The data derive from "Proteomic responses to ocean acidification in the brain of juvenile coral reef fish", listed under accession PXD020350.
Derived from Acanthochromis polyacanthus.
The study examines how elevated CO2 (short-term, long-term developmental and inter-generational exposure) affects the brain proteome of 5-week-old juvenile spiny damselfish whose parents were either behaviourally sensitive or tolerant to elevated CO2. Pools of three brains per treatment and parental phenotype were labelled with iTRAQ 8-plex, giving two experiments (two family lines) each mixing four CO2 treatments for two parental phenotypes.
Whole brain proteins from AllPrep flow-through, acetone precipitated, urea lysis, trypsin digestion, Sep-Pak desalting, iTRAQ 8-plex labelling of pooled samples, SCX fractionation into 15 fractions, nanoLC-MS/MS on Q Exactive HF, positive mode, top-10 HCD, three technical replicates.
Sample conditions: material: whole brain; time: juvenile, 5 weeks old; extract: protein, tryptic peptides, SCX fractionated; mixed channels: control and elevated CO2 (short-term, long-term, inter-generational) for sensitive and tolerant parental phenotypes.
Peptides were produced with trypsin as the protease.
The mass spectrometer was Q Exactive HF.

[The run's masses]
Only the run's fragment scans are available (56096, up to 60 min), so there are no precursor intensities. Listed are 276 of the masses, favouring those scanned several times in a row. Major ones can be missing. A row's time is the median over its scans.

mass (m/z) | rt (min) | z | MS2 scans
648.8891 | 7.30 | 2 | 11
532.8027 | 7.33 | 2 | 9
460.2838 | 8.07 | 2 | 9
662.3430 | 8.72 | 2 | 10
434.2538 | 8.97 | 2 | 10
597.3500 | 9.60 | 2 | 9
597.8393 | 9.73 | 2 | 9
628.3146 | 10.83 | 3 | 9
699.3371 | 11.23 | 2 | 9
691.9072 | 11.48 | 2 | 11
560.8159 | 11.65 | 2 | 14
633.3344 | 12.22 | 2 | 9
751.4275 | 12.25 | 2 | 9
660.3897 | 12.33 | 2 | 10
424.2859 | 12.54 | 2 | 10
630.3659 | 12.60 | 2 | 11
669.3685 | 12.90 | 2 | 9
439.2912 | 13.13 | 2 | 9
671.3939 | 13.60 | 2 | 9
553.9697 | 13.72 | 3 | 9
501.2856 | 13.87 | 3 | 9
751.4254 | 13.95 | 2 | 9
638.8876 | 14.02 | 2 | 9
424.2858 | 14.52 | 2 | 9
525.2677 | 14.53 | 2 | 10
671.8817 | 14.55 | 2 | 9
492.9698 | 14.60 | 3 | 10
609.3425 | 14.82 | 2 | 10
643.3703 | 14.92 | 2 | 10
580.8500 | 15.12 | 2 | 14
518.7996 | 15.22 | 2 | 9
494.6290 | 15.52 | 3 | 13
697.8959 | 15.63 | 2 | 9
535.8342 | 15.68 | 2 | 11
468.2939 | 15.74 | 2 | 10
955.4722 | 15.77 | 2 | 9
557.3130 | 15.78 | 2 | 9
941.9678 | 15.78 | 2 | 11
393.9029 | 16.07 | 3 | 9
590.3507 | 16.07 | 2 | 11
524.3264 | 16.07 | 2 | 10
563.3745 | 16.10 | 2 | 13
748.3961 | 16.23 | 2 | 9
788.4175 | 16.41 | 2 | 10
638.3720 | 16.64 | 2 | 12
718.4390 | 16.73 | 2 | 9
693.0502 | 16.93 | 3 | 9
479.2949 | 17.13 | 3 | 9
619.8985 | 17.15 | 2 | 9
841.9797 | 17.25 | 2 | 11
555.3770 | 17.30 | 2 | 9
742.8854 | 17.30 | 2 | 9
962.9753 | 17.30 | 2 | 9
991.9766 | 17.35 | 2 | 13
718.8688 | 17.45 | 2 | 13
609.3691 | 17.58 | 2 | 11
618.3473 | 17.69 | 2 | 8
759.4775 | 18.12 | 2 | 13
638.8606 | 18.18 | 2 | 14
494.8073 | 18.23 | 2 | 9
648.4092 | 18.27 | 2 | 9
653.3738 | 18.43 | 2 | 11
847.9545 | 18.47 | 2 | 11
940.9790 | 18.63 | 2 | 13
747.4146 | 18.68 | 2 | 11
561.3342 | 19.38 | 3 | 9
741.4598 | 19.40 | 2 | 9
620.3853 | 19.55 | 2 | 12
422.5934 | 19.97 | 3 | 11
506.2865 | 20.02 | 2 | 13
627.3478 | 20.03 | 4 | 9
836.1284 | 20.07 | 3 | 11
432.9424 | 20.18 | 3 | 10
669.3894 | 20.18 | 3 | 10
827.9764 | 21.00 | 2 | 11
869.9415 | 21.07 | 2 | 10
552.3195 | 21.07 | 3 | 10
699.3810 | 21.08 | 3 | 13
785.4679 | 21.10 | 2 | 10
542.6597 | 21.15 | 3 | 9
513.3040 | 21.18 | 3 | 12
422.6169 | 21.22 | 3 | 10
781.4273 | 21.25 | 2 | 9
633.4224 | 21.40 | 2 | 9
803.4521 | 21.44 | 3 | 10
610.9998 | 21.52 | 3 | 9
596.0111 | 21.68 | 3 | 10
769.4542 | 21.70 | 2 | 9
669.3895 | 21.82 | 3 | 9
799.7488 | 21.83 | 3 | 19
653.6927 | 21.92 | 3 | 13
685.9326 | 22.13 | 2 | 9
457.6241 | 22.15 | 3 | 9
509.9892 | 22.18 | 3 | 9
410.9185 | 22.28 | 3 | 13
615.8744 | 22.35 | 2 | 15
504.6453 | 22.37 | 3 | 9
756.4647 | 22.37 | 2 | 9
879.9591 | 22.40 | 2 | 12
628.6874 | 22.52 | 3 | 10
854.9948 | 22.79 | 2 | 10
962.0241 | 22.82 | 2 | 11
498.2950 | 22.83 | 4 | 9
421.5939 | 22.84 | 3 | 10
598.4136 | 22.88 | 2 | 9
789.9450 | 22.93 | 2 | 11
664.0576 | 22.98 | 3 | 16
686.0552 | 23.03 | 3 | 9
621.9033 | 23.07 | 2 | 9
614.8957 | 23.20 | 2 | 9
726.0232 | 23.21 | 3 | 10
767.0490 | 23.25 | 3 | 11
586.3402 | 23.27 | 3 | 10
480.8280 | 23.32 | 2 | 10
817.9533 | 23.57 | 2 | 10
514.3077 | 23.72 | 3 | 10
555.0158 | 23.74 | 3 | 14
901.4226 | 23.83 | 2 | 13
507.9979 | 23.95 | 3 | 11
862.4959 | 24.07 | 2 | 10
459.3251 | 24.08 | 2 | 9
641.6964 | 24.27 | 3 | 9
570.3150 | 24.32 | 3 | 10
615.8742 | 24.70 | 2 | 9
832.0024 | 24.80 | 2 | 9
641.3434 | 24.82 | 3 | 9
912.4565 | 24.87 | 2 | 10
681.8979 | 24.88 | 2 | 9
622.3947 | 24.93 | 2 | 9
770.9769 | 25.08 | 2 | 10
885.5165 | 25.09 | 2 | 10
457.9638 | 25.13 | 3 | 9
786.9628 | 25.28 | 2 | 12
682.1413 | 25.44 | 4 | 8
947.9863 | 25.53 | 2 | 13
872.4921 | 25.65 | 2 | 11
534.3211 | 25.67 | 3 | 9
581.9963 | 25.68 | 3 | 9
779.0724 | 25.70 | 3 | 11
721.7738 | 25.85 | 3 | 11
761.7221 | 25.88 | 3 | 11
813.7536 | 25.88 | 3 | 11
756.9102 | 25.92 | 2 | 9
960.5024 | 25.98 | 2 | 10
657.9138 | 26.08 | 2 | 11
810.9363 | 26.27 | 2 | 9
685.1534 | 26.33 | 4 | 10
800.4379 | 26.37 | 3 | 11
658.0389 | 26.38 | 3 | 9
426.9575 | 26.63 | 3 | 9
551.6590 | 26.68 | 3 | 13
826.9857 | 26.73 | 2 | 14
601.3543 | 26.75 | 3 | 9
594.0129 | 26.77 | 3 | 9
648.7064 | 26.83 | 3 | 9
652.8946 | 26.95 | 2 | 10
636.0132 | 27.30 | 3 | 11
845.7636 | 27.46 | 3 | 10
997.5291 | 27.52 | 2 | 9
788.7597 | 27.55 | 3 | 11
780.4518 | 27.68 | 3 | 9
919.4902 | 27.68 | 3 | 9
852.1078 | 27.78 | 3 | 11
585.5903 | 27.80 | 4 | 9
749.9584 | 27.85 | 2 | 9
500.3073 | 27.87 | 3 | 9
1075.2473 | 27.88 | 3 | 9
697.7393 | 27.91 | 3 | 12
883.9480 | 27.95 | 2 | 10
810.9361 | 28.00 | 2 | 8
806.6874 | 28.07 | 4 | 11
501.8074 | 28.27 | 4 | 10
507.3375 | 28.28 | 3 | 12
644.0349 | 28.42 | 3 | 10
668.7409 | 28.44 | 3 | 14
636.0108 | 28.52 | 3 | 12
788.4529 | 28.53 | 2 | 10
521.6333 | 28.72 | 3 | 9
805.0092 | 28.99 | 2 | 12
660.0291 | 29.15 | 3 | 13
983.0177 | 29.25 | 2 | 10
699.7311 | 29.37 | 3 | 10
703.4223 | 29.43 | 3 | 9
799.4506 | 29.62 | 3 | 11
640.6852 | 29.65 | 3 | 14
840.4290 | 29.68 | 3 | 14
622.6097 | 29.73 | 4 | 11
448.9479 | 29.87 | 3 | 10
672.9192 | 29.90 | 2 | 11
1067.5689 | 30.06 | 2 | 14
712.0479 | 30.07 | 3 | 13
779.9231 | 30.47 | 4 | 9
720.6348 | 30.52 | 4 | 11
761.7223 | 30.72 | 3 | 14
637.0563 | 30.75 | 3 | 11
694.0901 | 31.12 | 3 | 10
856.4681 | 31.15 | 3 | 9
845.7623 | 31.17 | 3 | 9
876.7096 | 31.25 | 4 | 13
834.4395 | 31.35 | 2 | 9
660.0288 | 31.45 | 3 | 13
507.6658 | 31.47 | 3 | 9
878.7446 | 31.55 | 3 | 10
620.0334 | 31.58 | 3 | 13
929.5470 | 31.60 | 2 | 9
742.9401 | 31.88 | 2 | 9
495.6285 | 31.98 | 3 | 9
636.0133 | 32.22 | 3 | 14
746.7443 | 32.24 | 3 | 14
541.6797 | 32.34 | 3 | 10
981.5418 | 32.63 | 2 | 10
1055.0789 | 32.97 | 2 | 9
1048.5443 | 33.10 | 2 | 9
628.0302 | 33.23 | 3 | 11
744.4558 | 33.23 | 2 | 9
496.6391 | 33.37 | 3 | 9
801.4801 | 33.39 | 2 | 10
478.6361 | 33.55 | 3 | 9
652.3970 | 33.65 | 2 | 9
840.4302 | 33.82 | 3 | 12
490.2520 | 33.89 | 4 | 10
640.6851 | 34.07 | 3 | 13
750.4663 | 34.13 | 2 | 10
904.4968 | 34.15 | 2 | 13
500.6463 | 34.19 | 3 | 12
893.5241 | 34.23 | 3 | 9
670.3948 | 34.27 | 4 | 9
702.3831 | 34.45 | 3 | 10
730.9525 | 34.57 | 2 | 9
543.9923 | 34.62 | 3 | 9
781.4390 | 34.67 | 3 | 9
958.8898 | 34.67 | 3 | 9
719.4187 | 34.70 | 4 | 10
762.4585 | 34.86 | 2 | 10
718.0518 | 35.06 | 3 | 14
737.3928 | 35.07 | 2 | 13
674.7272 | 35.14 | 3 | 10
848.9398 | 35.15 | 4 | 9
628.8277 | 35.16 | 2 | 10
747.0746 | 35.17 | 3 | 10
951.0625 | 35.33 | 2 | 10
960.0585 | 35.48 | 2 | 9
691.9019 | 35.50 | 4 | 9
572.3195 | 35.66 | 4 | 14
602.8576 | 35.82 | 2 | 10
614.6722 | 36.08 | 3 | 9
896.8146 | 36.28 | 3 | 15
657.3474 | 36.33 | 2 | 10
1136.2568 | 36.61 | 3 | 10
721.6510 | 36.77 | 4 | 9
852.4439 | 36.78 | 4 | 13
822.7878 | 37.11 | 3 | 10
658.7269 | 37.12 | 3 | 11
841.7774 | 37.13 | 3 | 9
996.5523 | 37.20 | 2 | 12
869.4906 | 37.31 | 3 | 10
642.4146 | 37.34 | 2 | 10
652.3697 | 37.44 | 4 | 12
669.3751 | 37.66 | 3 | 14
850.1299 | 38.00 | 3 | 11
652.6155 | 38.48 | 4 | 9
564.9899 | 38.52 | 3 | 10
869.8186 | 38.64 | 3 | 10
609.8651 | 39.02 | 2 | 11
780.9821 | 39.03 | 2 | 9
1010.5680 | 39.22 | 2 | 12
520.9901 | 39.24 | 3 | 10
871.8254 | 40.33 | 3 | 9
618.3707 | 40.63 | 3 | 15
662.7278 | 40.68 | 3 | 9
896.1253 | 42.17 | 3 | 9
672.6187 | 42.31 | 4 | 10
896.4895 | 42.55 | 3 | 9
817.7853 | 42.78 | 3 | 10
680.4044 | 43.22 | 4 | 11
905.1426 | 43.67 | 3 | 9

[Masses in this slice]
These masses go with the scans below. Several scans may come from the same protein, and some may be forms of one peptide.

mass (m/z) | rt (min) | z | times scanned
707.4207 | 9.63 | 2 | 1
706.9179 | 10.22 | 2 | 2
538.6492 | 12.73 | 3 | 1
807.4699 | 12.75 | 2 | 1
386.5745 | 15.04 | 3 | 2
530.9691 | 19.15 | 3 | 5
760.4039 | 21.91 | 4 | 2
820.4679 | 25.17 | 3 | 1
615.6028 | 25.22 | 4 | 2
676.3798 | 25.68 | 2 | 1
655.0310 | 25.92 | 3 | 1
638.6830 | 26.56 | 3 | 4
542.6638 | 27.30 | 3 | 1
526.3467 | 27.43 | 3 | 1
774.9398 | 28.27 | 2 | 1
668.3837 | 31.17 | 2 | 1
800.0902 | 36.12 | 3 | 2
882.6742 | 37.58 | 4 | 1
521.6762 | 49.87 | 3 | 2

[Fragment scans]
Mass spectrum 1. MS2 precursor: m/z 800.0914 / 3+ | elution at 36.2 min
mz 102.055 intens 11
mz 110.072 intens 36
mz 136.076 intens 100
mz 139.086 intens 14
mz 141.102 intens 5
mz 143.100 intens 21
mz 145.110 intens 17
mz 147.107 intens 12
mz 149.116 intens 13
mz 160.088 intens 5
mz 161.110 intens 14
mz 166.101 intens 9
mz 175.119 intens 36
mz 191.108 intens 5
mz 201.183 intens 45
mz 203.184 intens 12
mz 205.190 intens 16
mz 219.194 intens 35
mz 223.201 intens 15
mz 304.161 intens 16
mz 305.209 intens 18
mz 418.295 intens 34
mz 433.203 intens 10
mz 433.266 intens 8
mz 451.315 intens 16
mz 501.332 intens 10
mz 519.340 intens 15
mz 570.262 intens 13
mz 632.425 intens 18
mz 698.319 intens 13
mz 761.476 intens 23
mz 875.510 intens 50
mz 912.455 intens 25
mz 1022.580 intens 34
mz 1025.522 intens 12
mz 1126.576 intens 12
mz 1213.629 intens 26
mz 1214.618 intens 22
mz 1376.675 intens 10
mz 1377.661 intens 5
Marked peaks: {"Imm-E": 102.055, "Imm-H": 110.072, "Imm-Y": 136.076, "y1": 175.119, "y2": 304.161, "tag ion": 305.209, "b1": 418.295, "y3": 433.203, "b2-H2O": 501.332, "b2": 519.340, "y4": 570.262, "b3": 632.425, "y5": 698.319, "b4": 761.476, "b5": 875.510, "y7": 912.455, "b6": 1022.580, "y8": 1025.522, "y9": 1126.576, "y10": 1213.629, "y11": 1376.675}
Matches:
#1 (+304.21)-LTLENFYSTLLTQHEER (99%)
Source protein: non-specific serine/threonine protein kinase (A0A3Q1EMF6)

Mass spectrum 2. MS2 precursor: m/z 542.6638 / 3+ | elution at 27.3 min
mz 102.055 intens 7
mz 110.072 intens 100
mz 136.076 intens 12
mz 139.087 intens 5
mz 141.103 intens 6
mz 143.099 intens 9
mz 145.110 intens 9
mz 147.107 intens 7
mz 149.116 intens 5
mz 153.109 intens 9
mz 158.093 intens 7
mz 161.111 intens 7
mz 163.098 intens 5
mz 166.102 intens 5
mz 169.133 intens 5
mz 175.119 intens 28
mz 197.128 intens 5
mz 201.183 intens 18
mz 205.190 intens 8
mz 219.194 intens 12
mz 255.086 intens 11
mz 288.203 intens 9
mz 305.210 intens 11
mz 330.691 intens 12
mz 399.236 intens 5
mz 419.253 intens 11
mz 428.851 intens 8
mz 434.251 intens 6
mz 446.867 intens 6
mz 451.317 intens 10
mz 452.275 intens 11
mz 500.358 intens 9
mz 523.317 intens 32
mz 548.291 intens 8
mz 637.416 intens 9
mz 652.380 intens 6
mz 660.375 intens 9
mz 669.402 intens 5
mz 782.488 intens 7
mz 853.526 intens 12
Marked peaks: {"Imm-H": 110.072, "y1-NH3": 158.093, "internal PV-CO": 169.133, "y1": 175.119, "internal PV": 197.128, "tag ion": 305.210, "b3^2": 330.691, "b1": 452.275, "b2": 523.317, "y6-NH3": 652.380, "b3": 660.375, "y6": 669.402, "y7": 782.488, "y8": 853.526}
Matches:
#1 (+304.21)-FAHLAIQPVLGR (99%)
Source protein: Myeloid-specific peroxidase (A0A3Q1FSY2)

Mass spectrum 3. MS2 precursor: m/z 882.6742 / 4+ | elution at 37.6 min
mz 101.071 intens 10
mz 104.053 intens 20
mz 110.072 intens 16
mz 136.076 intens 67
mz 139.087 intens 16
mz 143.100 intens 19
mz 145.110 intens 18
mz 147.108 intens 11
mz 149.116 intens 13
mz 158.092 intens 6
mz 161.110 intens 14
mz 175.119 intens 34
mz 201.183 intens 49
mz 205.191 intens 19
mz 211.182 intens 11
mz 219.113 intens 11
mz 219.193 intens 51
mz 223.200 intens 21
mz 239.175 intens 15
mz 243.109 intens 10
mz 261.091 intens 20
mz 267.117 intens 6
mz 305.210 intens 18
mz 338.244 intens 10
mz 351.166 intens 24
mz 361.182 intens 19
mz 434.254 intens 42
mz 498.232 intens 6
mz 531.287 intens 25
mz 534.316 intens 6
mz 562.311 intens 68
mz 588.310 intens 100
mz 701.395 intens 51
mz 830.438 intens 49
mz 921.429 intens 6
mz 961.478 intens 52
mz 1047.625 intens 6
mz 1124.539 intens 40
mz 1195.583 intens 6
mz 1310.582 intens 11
Marked peaks: no ion series assigned
Matches: no reliable match

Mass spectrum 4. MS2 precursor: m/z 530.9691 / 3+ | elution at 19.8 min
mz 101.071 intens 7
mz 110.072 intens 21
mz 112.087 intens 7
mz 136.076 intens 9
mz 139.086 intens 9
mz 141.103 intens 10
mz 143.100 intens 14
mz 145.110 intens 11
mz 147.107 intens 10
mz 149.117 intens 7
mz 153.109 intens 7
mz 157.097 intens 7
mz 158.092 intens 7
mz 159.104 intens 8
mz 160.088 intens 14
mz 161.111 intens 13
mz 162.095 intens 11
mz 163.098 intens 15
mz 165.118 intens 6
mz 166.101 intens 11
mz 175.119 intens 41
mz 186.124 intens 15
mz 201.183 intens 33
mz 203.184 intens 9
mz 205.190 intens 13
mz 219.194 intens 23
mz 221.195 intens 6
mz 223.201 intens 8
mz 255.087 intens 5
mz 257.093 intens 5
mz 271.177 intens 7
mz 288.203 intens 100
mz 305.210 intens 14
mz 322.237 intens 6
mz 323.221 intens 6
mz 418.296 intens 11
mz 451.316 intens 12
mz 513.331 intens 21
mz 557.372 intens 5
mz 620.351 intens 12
Marked peaks: no ion series assigned
Matches: not identified

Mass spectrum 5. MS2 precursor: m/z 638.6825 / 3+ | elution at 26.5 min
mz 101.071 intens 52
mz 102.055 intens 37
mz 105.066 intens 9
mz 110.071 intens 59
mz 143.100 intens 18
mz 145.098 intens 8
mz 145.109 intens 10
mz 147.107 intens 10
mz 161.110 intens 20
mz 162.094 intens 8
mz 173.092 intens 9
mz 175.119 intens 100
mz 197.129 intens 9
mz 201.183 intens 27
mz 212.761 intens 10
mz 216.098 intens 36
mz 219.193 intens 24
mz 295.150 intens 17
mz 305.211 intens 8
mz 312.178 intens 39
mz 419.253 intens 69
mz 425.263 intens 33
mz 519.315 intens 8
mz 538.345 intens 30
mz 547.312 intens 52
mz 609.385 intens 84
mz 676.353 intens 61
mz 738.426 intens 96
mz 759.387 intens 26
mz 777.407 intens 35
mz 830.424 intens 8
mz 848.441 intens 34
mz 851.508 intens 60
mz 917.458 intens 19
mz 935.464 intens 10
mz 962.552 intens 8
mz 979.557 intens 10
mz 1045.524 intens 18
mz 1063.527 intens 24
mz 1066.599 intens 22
Marked peaks: {"Imm-Q": 101.071, "Imm-E": 102.055, "Imm-H": 110.071, "internal TA-CO": 145.098, "internal TA": 173.092, "y1": 175.119, "internal SQ": 216.098, "y2-NH3": 295.150, "tag ion": 305.211, "y2": 312.178, "b1": 419.253, "y3": 425.263, "a2": 519.315, "y4": 538.345, "b2": 547.312, "y5": 609.385, "b3": 676.353, "y6": 738.426, "b4-H2O": 759.387, "b4": 777.407, "b5-H2O": 830.424, "b5": 848.441, "y7": 851.508, "b6-H2O": 917.458, "b6": 935.464, "y8-NH3": 962.552, "y8": 979.557, "b7-H2O": 1045.524, "b7": 1063.527, "y9": 1066.599}
Matches:
#1 (+304.21)-NQETASQLEALLHR (99%)
Source protein: Spectrin beta chain (A0A3Q1EQW2)

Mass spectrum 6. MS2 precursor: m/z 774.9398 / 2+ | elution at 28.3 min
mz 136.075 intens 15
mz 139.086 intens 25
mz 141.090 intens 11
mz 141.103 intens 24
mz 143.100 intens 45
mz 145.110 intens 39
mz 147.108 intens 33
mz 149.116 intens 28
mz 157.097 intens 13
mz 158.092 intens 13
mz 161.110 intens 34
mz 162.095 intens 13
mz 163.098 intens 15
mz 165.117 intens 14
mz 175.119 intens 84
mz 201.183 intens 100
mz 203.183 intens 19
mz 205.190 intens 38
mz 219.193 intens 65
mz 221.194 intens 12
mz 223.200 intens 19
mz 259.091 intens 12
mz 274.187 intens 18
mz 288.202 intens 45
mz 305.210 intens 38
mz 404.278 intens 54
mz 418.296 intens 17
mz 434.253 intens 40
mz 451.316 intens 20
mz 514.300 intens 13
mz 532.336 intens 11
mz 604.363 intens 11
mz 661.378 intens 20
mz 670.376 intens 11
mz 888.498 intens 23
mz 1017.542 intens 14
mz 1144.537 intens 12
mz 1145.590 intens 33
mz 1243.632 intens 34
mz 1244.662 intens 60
Marked peaks: {"y1-NH3": 158.092, "y1": 175.119, "y2": 288.202, "tag ion": 305.210, "b1": 404.278, "y4": 514.300, "b2": 532.336, "b3": 661.378, "b5": 888.498, "y8": 1017.542, "y9": 1145.590, "b8-NH3": 1244.662}
Matches:
#1 (+304.21)-VQEVQFPELR (99%)
Source protein: Fatty acid amide hydrolase 2b (A0A3Q1GH67)

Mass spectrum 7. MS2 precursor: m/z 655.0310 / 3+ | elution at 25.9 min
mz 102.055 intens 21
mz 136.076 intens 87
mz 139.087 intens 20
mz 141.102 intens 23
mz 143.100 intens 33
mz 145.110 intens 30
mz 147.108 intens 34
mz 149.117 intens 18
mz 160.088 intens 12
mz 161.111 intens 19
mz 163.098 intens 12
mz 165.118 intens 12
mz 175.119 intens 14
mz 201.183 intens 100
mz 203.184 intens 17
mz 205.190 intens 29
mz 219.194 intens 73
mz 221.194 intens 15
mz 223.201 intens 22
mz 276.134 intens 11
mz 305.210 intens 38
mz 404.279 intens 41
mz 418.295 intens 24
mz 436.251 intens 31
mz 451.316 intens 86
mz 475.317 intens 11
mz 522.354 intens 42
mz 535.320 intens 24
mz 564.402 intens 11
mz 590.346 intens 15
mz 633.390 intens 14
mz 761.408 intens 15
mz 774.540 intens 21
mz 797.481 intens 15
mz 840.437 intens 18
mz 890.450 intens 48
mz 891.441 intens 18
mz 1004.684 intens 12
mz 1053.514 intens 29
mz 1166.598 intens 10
Marked peaks: {"Imm-E": 102.055, "Imm-Y": 136.076, "tag ion": 305.210, "b1": 404.279, "y1": 451.316, "b2": 475.317, "y2": 522.354, "b3": 590.346, "y3-NH3": 633.390, "b5": 761.408, "y4": 797.481, "b6": 890.450, "b7": 1053.514, "b8": 1166.598}
Matches:
#1 (+304.21)-VADGNEYLFQAK(+304.21) (99%)
Source protein: Spectrin beta chain (A0A3Q1EQW2)

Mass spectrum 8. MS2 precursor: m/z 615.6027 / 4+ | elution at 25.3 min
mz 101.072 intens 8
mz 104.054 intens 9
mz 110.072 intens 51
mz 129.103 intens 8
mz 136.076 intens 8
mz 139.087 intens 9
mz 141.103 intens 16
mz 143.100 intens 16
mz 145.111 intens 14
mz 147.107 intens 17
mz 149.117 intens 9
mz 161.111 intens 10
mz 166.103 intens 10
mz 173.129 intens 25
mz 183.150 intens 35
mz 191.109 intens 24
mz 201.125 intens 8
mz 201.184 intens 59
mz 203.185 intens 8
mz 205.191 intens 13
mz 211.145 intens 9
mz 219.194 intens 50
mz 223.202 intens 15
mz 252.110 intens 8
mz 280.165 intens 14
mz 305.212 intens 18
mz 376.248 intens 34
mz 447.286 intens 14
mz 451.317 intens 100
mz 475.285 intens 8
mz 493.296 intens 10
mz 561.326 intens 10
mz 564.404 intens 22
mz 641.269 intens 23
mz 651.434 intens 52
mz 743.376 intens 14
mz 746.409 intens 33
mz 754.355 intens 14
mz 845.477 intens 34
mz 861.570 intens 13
Marked peaks: {"Imm-Q": 101.072, "Imm-H": 110.072, "Imm-Y": 136.076, "internal IS-CO": 173.129, "internal LP-CO": 183.150, "internal IS": 201.125, "internal LP": 211.145, "internal HN": 252.110, "tag ion": 305.212, "b1": 376.248, "b2": 447.286, "y1": 451.317, "b3": 561.326, "y2": 564.404, "internal PYHNE": 641.269, "y3": 651.434, "b11^2": 743.376, "b5": 746.409, "internal PYHNEL": 754.355, "b6": 845.477, "y5": 861.570}
Matches:
#1 (+304.21)-AANQGVPYHNELPISLK(+304.21) (99%)
Source protein: Spectrin beta chain (A0A3Q1EQW2)

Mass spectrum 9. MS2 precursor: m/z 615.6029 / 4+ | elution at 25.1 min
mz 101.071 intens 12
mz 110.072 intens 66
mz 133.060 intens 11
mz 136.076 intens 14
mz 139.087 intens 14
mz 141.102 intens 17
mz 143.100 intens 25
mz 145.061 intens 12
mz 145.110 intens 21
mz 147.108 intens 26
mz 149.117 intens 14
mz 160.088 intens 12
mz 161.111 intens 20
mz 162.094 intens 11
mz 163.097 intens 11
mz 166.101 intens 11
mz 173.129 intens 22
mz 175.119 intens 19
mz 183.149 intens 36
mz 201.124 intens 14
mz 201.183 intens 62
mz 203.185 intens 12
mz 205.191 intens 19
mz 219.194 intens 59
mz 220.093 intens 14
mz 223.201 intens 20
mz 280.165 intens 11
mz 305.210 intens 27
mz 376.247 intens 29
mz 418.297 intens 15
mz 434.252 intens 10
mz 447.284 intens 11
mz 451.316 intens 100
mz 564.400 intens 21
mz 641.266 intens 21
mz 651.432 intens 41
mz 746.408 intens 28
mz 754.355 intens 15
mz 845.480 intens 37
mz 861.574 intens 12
The same precursor as scan 8 and at about the same time. Recurring here: that scan's b1, b2, b5, b6, y1, y2, y3 and y5.
Marked peaks: {"Imm-Q": 101.071, "Imm-H": 110.072, "Imm-Y": 136.076, "tag ion": 305.210, "b1": 376.247, "b2": 447.284, "y1": 451.316, "y2": 564.400, "internal PYHNE": 641.266, "y3": 651.432, "b5": 746.408, "b6": 845.480, "y5": 861.574}
Matches:
#1 (+304.21)-AANQGVPYHNELPISLK(+304.21) (99%)
Source protein: Spectrin beta chain (A0A3Q1EQW2)

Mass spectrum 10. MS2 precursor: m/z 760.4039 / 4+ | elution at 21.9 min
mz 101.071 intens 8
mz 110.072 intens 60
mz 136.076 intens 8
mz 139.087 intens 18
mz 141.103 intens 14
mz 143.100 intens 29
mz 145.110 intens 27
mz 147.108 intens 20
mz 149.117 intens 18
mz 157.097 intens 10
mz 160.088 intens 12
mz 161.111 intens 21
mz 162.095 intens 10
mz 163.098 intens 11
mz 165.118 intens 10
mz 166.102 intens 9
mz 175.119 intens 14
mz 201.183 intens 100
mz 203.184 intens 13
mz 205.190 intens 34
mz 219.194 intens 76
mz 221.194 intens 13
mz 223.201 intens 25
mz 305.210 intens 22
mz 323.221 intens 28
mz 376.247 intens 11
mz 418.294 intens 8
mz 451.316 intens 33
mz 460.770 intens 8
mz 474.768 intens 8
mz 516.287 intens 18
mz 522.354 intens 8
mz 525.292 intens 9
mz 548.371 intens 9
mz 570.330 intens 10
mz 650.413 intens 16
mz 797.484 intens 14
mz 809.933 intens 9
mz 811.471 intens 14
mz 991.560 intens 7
Marked peaks: {"Imm-Q": 101.071, "Imm-H": 110.072, "tag ion": 305.210, "b1": 376.247, "y1": 451.316, "b6^2": 474.768, "b7-H2O^2": 516.287, "y2": 522.354, "b7^2": 525.292, "b3": 570.330, "y4": 650.413, "y5": 797.484, "b13^2": 809.933, "b5": 811.471, "y7": 991.560}
Matches:
#1 (+304.21)-AGHLQHTIAEGQAMVQAGHFGAAK(+304.21) (90%)
Source protein: Spectrin beta chain (A0A3Q1EQW2)

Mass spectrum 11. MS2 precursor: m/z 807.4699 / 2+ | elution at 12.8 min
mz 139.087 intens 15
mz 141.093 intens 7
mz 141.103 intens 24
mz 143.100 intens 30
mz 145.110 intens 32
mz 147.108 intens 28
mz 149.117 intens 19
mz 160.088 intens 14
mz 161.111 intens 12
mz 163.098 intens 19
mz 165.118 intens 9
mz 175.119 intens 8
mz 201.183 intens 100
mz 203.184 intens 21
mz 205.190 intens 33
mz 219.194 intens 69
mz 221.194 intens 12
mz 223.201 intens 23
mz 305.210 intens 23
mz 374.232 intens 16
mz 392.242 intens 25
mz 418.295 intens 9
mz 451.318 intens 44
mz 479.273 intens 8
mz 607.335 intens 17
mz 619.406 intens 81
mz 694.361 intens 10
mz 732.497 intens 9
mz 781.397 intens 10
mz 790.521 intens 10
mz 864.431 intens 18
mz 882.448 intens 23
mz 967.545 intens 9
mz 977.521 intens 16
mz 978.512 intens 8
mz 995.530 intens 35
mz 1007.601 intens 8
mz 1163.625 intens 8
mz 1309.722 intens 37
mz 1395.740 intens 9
Marked peaks: {"tag ion": 305.210, "b1": 392.242, "y1": 451.318, "b2": 479.273, "b3": 607.335, "y3": 619.406, "b4": 694.361, "y4": 732.497, "b5": 781.397, "b6-H2O": 864.431, "b6": 882.448, "b7-H2O": 977.521, "b7-NH3": 978.512, "b7": 995.530, "y7": 1007.601, "b9": 1163.625}
Matches:
#1 (+304.21)-SSQSSTLPAK(+304.21) (99%)
Source protein: Spectrin beta chain (A0A3Q1EQW2)

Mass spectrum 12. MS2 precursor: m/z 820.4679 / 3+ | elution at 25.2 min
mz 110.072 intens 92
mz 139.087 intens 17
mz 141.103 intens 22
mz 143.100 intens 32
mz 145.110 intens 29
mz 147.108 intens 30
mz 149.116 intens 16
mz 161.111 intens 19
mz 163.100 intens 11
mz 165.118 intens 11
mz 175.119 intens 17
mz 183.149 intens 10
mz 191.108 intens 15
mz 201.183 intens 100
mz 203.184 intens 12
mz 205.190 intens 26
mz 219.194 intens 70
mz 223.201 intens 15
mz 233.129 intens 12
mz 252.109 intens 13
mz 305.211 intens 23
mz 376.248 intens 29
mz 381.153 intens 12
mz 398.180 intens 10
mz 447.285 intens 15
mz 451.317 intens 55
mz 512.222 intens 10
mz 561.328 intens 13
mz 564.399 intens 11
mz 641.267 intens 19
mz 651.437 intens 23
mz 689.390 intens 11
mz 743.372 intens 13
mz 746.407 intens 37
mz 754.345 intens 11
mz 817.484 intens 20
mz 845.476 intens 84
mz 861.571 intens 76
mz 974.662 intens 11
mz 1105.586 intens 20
Same neutral mass as scan 8, in a different charge state and at about the same time. Shared peaks include that scan's b3, b5, b6, b11^2, y1, y2, y3 and y5.
Marked peaks: {"Imm-H": 110.072, "internal HN": 252.109, "tag ion": 305.211, "b1": 376.248, "internal HNE": 381.153, "internal PYH": 398.180, "b2": 447.285, "y1": 451.317, "internal PYHN": 512.222, "b3": 561.328, "y2": 564.399, "internal PYHNE": 641.267, "y3": 651.437, "b4": 689.390, "b11^2": 743.372, "b5": 746.407, "internal PYHNEL": 754.345, "a6": 817.484, "b6": 845.476, "y5": 861.571, "y6": 974.662, "b8": 1105.586}
Matches:
#1 (+304.21)-AANQGVPYHNELPISLK(+304.21) (99%)
Source protein: Spectrin beta chain (A0A3Q1EQW2)

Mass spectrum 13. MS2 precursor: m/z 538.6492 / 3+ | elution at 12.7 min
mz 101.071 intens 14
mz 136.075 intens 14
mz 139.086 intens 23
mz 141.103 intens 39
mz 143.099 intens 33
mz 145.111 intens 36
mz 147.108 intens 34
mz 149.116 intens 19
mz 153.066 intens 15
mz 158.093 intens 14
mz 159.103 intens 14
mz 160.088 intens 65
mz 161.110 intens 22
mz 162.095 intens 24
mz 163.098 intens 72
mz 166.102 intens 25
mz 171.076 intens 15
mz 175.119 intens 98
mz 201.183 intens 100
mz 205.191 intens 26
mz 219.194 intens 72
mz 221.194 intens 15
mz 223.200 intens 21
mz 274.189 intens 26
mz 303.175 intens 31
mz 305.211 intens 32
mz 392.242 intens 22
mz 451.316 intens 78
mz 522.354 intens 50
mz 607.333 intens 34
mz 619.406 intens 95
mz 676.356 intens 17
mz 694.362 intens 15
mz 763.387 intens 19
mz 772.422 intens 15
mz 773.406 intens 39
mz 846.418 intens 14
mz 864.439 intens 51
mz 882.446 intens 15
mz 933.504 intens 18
Same neutral mass as scan 11, at another charge and at about the same time. Shared peaks include scan 11's b1, b3, b4, b6, y1 and y3.
Marked peaks: {"Imm-Q": 101.071, "tag ion": 305.211, "b1": 392.242, "y1": 451.316, "y2": 522.354, "b3": 607.333, "y3": 619.406, "b4-H2O": 676.356, "b4": 694.362, "b5-H2O": 763.387, "b6-H2O": 864.439, "b6": 882.446}
Matches:
#1 (+304.21)-SSQSSTLPAK(+304.21) (99%)
Source protein: Spectrin beta chain (A0A3Q1EQW2)

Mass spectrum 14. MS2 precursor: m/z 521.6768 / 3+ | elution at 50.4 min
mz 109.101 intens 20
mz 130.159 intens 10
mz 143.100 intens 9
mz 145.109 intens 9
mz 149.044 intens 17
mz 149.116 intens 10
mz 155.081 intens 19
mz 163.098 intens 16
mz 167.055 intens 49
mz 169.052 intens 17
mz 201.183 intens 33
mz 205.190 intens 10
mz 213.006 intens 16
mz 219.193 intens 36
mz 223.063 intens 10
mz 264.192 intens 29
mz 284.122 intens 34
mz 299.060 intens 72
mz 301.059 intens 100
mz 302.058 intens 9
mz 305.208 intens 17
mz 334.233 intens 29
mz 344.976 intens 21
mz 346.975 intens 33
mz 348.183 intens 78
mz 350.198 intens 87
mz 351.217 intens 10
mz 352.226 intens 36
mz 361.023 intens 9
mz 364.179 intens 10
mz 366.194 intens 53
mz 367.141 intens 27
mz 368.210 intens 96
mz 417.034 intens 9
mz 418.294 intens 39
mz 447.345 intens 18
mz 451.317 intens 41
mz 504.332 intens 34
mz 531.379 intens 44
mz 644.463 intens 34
Marked peaks: no ion series assigned
Matches: unidentified

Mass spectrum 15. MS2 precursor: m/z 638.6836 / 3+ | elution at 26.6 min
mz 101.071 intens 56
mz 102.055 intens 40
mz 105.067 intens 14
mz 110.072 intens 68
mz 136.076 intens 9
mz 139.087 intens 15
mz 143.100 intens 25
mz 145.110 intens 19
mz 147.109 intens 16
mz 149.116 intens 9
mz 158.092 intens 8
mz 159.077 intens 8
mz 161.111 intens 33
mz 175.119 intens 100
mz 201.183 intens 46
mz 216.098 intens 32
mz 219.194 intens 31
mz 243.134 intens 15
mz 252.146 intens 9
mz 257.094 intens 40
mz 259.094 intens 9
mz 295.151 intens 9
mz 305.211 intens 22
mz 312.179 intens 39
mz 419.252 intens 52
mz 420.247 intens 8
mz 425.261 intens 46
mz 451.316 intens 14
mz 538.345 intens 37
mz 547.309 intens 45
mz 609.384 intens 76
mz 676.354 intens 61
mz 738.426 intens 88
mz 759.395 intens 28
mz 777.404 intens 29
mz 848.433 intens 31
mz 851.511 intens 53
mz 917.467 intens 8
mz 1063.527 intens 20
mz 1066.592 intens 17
The same precursor as scan 5 and at about the same time. The peaks in common include scan 5's y1, y2, y3, y4, y5, y6, y7 and y9.
Marked peaks: {"Imm-Q": 101.071, "Imm-E": 102.055, "Imm-H": 110.072, "y1-NH3": 158.092, "internal AS": 159.077, "y1": 175.119, "internal SQ": 216.098, "internal LE": 243.134, "y2-NH3": 295.151, "tag ion": 305.211, "y2": 312.179, "b1": 419.252, "y3": 425.261, "y4": 538.345, "b2": 547.309, "y5": 609.384, "b3": 676.354, "y6": 738.426, "b4-H2O": 759.395, "b4": 777.404, "b5": 848.433, "y7": 851.511, "b6-H2O": 917.467, "b7": 1063.527, "y9": 1066.592}
Matches:
#1 (+304.21)-NQETASQLEALLHR (99%)
Source protein: Spectrin beta chain (A0A3Q1EQW2)

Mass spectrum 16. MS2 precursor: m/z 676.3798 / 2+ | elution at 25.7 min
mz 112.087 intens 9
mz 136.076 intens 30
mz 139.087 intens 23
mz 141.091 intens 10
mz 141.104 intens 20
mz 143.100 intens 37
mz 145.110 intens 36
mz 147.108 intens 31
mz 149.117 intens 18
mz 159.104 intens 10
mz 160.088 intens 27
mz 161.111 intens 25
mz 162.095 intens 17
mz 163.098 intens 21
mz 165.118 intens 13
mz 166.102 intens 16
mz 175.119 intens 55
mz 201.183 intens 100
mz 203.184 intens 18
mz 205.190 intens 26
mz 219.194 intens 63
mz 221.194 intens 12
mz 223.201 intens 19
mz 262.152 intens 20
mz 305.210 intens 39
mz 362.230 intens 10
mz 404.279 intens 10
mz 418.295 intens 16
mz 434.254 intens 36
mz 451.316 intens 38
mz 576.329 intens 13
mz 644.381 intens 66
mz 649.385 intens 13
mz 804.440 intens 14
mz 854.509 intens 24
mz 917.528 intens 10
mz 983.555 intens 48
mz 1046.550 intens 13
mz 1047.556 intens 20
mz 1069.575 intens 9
Marked peaks: {"Imm-R-NH3": 112.087, "y1": 175.119, "tag ion": 305.210, "b1": 434.254, "b3": 576.329, "precursor-CH4SO^2": 644.381, "b5": 804.440, "y8-CH4SO": 854.509, "b6": 917.528}
Matches:
#1 (+304.21)-EAAVELLM(+15.99)R (90%)
Source protein: Spectrin beta chain (A0A3Q1EQW2)

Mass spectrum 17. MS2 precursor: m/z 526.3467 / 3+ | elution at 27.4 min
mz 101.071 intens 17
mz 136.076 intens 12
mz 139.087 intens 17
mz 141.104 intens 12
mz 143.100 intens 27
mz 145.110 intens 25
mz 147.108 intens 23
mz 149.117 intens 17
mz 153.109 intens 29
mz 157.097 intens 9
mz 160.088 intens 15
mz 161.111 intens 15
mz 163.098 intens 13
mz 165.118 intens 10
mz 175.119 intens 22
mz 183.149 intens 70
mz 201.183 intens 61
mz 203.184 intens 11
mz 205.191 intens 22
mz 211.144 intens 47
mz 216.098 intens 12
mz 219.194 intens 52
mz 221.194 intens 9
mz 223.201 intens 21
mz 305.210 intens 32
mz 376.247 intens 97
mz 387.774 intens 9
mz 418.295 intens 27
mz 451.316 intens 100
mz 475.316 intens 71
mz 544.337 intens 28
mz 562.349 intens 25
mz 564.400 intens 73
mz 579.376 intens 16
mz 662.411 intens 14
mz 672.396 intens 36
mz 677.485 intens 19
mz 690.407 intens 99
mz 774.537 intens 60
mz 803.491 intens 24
Marked peaks: {"Imm-Q": 101.071, "internal IP-CO": 183.149, "internal IP": 211.144, "internal SQ": 216.098, "tag ion": 305.210, "b1": 376.247, "y4^2": 387.774, "y1": 451.316, "b2": 475.316, "b3-H2O": 544.337, "b3": 562.349, "y2": 564.400, "a4": 662.411, "b4-H2O": 672.396, "y3": 677.485, "b4": 690.407, "y4": 774.537, "b5": 803.491}
Matches:
#1 (+304.21)-AVSQIPLLK(+304.21) (99%)
Source protein: Ubiquitin-fold modifier-conjugating enzyme 1 (A0A3Q1F8U8)

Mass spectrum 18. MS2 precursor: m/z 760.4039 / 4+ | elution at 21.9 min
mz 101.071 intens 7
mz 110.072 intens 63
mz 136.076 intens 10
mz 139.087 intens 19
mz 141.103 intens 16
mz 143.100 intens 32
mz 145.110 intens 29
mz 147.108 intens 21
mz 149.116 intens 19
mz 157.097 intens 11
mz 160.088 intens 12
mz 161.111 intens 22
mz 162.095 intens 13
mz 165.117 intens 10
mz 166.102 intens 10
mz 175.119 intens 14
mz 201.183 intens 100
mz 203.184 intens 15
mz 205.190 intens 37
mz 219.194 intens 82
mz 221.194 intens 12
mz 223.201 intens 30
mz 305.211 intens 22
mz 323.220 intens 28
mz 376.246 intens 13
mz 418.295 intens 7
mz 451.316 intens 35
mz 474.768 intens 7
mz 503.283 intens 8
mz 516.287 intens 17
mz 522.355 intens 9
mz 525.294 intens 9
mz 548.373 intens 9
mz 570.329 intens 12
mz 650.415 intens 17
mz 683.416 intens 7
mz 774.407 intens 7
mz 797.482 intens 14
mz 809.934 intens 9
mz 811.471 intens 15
The same precursor as scan 10 and at about the same time. The peaks in common include that scan's b5, b6^2, b7^2, b13^2, y1, y2, y4 and y5.
Marked peaks: {"Imm-Q": 101.071, "Imm-H": 110.072, "tag ion": 305.211, "b1": 376.246, "y1": 451.316, "b6^2": 474.768, "b7-H2O^2": 516.287, "y2": 522.355, "b7^2": 525.294, "b3": 570.329, "y4": 650.415, "b4": 683.416, "b12^2": 774.407, "y5": 797.482, "b13^2": 809.934, "b5": 811.471}
Matches:
#1 (+304.21)-AGHLQHTIAEGQAMVQAGHFGAAK(+304.21) (90%)
Source protein: Spectrin beta chain (A0A3Q1EQW2)

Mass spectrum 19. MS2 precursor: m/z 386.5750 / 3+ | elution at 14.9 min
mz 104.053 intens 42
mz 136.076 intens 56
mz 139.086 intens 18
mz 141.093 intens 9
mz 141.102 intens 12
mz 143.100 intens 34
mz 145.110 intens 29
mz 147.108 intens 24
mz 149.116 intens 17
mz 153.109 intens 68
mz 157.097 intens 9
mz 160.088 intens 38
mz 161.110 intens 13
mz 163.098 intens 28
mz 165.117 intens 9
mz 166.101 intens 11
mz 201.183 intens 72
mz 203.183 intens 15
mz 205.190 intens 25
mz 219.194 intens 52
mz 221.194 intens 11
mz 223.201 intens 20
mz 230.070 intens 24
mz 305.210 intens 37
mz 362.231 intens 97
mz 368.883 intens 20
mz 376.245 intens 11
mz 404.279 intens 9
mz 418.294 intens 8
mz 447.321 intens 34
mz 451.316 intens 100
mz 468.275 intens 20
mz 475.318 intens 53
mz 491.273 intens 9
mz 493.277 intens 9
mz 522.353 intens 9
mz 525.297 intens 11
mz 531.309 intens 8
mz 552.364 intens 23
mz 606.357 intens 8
Marked peaks: no ion series assigned
Matches: none found

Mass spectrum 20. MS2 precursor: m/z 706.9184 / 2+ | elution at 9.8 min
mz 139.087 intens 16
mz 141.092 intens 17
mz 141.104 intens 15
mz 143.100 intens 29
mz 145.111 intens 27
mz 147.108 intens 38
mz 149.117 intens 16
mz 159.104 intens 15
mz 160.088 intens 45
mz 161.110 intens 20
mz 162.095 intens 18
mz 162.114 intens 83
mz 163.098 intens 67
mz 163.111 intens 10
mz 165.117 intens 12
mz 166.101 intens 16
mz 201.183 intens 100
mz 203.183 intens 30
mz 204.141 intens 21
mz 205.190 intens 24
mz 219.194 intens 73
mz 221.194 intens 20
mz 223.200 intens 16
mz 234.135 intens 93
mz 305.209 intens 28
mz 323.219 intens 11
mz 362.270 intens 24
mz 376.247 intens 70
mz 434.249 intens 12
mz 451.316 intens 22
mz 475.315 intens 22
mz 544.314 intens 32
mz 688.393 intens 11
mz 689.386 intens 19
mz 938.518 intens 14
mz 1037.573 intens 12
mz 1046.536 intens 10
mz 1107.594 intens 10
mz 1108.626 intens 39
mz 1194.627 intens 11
Marked peaks: {"tag ion": 305.209, "b1": 376.247, "y1": 451.316, "b2": 475.315, "y6": 938.518, "y7": 1037.573}
Matches:
#1 (+304.21)-AVSTNANK(+304.21) (90%)
Source protein: Spectrin beta chain (A0A3Q1EQW2)

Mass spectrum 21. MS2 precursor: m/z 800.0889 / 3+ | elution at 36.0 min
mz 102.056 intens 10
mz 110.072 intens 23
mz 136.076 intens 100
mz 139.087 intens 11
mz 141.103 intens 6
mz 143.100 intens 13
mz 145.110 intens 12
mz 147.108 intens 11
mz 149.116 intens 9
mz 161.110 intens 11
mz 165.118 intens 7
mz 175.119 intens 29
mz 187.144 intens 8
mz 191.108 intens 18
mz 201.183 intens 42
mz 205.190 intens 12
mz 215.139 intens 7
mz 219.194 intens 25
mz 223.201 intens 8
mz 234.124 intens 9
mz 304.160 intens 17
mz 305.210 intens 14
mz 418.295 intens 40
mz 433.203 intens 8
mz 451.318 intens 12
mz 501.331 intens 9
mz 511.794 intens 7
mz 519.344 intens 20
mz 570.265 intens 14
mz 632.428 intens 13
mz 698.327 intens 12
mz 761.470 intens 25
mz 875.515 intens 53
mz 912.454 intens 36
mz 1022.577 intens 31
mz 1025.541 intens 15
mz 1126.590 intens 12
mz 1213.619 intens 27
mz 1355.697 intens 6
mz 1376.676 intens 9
The same precursor as scan 1 and at about the same time. Shared peaks include that scan's y3, y4, y5, y7, y8, y9, y10 and y11.
Marked peaks: {"Imm-E": 102.056, "Imm-H": 110.072, "Imm-Y": 136.076, "y1": 175.119, "internal TL-CO": 187.144, "internal TL": 215.139, "y2": 304.160, "b1": 418.295, "y3": 433.203, "b2-H2O": 501.331, "b2": 519.344, "y4": 570.265, "b3": 632.428, "y5": 698.327, "b4": 761.470, "b5": 875.515, "y7": 912.454, "b6": 1022.577, "y8": 1025.541, "y9": 1126.590, "y10": 1213.619, "b9-H2O": 1355.697, "y11": 1376.676}
Matches:
#1 (+304.21)-LTLENFYSTLLTQHEER (99%)
Source protein: non-specific serine/threonine protein kinase (A0A3Q1EMF6)

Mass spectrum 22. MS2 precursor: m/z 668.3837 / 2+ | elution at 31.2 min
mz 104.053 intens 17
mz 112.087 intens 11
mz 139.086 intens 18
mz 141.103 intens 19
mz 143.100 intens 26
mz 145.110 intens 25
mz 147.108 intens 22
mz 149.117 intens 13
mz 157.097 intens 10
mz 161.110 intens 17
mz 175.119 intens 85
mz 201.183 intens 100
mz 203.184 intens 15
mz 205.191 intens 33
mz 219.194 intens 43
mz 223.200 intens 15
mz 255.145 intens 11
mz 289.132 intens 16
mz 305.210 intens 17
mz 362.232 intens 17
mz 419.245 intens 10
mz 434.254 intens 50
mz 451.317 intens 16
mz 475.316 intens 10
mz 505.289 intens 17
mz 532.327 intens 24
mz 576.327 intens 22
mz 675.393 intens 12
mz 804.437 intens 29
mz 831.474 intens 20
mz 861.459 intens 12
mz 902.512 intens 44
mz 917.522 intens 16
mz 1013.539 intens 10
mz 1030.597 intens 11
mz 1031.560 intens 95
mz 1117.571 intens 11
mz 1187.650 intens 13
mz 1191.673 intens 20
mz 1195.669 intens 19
Compared with scan 16, this peptide measures about 15.99 Da lighter. The peaks in common include scan 16's b1, b3, b5, b6 and y1.
Marked peaks: {"Imm-M": 104.053, "Imm-R-NH3": 112.087, "y1": 175.119, "y2-NH3": 289.132, "tag ion": 305.210, "y3": 419.245, "b1": 434.254, "b2": 505.289, "y4": 532.327, "b3": 576.327, "b4": 675.393, "b5": 804.437, "y7": 831.474, "y8": 902.512, "b6": 917.522, "b7": 1030.597}
Matches:
#1 (+304.21)-EAAVELLMR (99%)
Source protein: Spectrin beta chain (A0A3Q1EQW2)

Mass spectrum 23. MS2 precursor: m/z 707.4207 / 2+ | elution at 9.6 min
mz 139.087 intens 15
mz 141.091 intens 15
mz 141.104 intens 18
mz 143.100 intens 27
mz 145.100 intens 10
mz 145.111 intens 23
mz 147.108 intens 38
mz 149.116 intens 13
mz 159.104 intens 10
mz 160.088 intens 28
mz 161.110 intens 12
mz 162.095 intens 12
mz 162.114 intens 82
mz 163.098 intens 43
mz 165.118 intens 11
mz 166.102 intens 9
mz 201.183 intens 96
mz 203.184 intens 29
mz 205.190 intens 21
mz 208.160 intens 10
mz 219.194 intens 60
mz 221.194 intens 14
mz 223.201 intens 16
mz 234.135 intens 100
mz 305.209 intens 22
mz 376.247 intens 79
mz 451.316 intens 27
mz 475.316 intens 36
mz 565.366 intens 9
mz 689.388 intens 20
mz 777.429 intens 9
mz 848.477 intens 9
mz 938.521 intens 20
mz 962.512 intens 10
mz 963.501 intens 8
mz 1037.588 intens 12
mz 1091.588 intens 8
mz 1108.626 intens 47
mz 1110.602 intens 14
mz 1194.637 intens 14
Marked peaks: {"tag ion": 305.209, "b1": 376.247, "y1": 451.316, "b2": 475.316, "y2": 565.366, "b5": 777.429, "b6": 848.477, "y6": 938.521, "b7": 962.512, "y7": 1037.588}
Matches:
#1 (+304.21)-AVSTNANK(+304.21) selected as M+1 (98%)
Source protein: Spectrin beta chain (A0A3Q1EQW2)

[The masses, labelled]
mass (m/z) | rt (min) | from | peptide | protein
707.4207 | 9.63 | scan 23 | (+304.21)-AVSTNANK(+304.21) selected as M+1 | Spectrin beta chain (A0A3Q1EQW2)
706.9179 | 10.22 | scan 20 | (+304.21)-AVSTNANK(+304.21) | Spectrin beta chain (A0A3Q1EQW2)
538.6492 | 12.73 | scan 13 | (+304.21)-SSQSSTLPAK(+304.21) | Spectrin beta chain (A0A3Q1EQW2)
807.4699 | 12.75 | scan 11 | (+304.21)-SSQSSTLPAK(+304.21) | Spectrin beta chain (A0A3Q1EQW2)
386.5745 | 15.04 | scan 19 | unlabelled | -
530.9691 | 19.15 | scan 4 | unlabelled | -
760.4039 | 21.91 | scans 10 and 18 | (+304.21)-AGHLQHTIAEGQAMVQAGHFGAAK(+304.21) | Spectrin beta chain (A0A3Q1EQW2)
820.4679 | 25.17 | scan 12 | (+304.21)-AANQGVPYHNELPISLK(+304.21) | Spectrin beta chain (A0A3Q1EQW2)
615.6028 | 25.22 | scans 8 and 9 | (+304.21)-AANQGVPYHNELPISLK(+304.21) | Spectrin beta chain (A0A3Q1EQW2)
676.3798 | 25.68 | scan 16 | (+304.21)-EAAVELLM(+15.99)R | Spectrin beta chain (A0A3Q1EQW2)
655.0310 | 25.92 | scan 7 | (+304.21)-VADGNEYLFQAK(+304.21) | Spectrin beta chain (A0A3Q1EQW2)
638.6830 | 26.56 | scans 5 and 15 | (+304.21)-NQETASQLEALLHR | Spectrin beta chain (A0A3Q1EQW2)
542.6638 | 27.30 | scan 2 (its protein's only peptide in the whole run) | (+304.21)-FAHLAIQPVLGR | Myeloid-specific peroxidase (A0A3Q1FSY2) (rests on one peptide)
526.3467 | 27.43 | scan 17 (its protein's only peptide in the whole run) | (+304.21)-AVSQIPLLK(+304.21) | Ubiquitin-fold modifier-conjugating enzyme 1 (A0A3Q1F8U8) (rests on one peptide)
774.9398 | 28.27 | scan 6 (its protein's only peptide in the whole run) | (+304.21)-VQEVQFPELR | Fatty acid amide hydrolase 2b (A0A3Q1GH67) (rests on one peptide)
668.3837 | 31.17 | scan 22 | (+304.21)-EAAVELLMR | Spectrin beta chain (A0A3Q1EQW2)
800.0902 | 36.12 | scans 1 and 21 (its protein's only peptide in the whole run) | (+304.21)-LTLENFYSTLLTQHEER | non-specific serine/threonine protein kinase (A0A3Q1EMF6) (rests on one peptide)
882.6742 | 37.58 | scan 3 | unlabelled | -
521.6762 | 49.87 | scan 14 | unlabelled | -

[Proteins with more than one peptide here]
- Scans 5, 7, 8, 9, 10, 11, 12, 13, 15, 16, 18, 20, 22 and 23: 7 peptides of Spectrin beta chain (A0A3Q1EQW2). These scans cover residues 481-488, 586-609, 1157-1165, 2039-2062, 2098-2114 and 2135-2146 of its 2215 residues.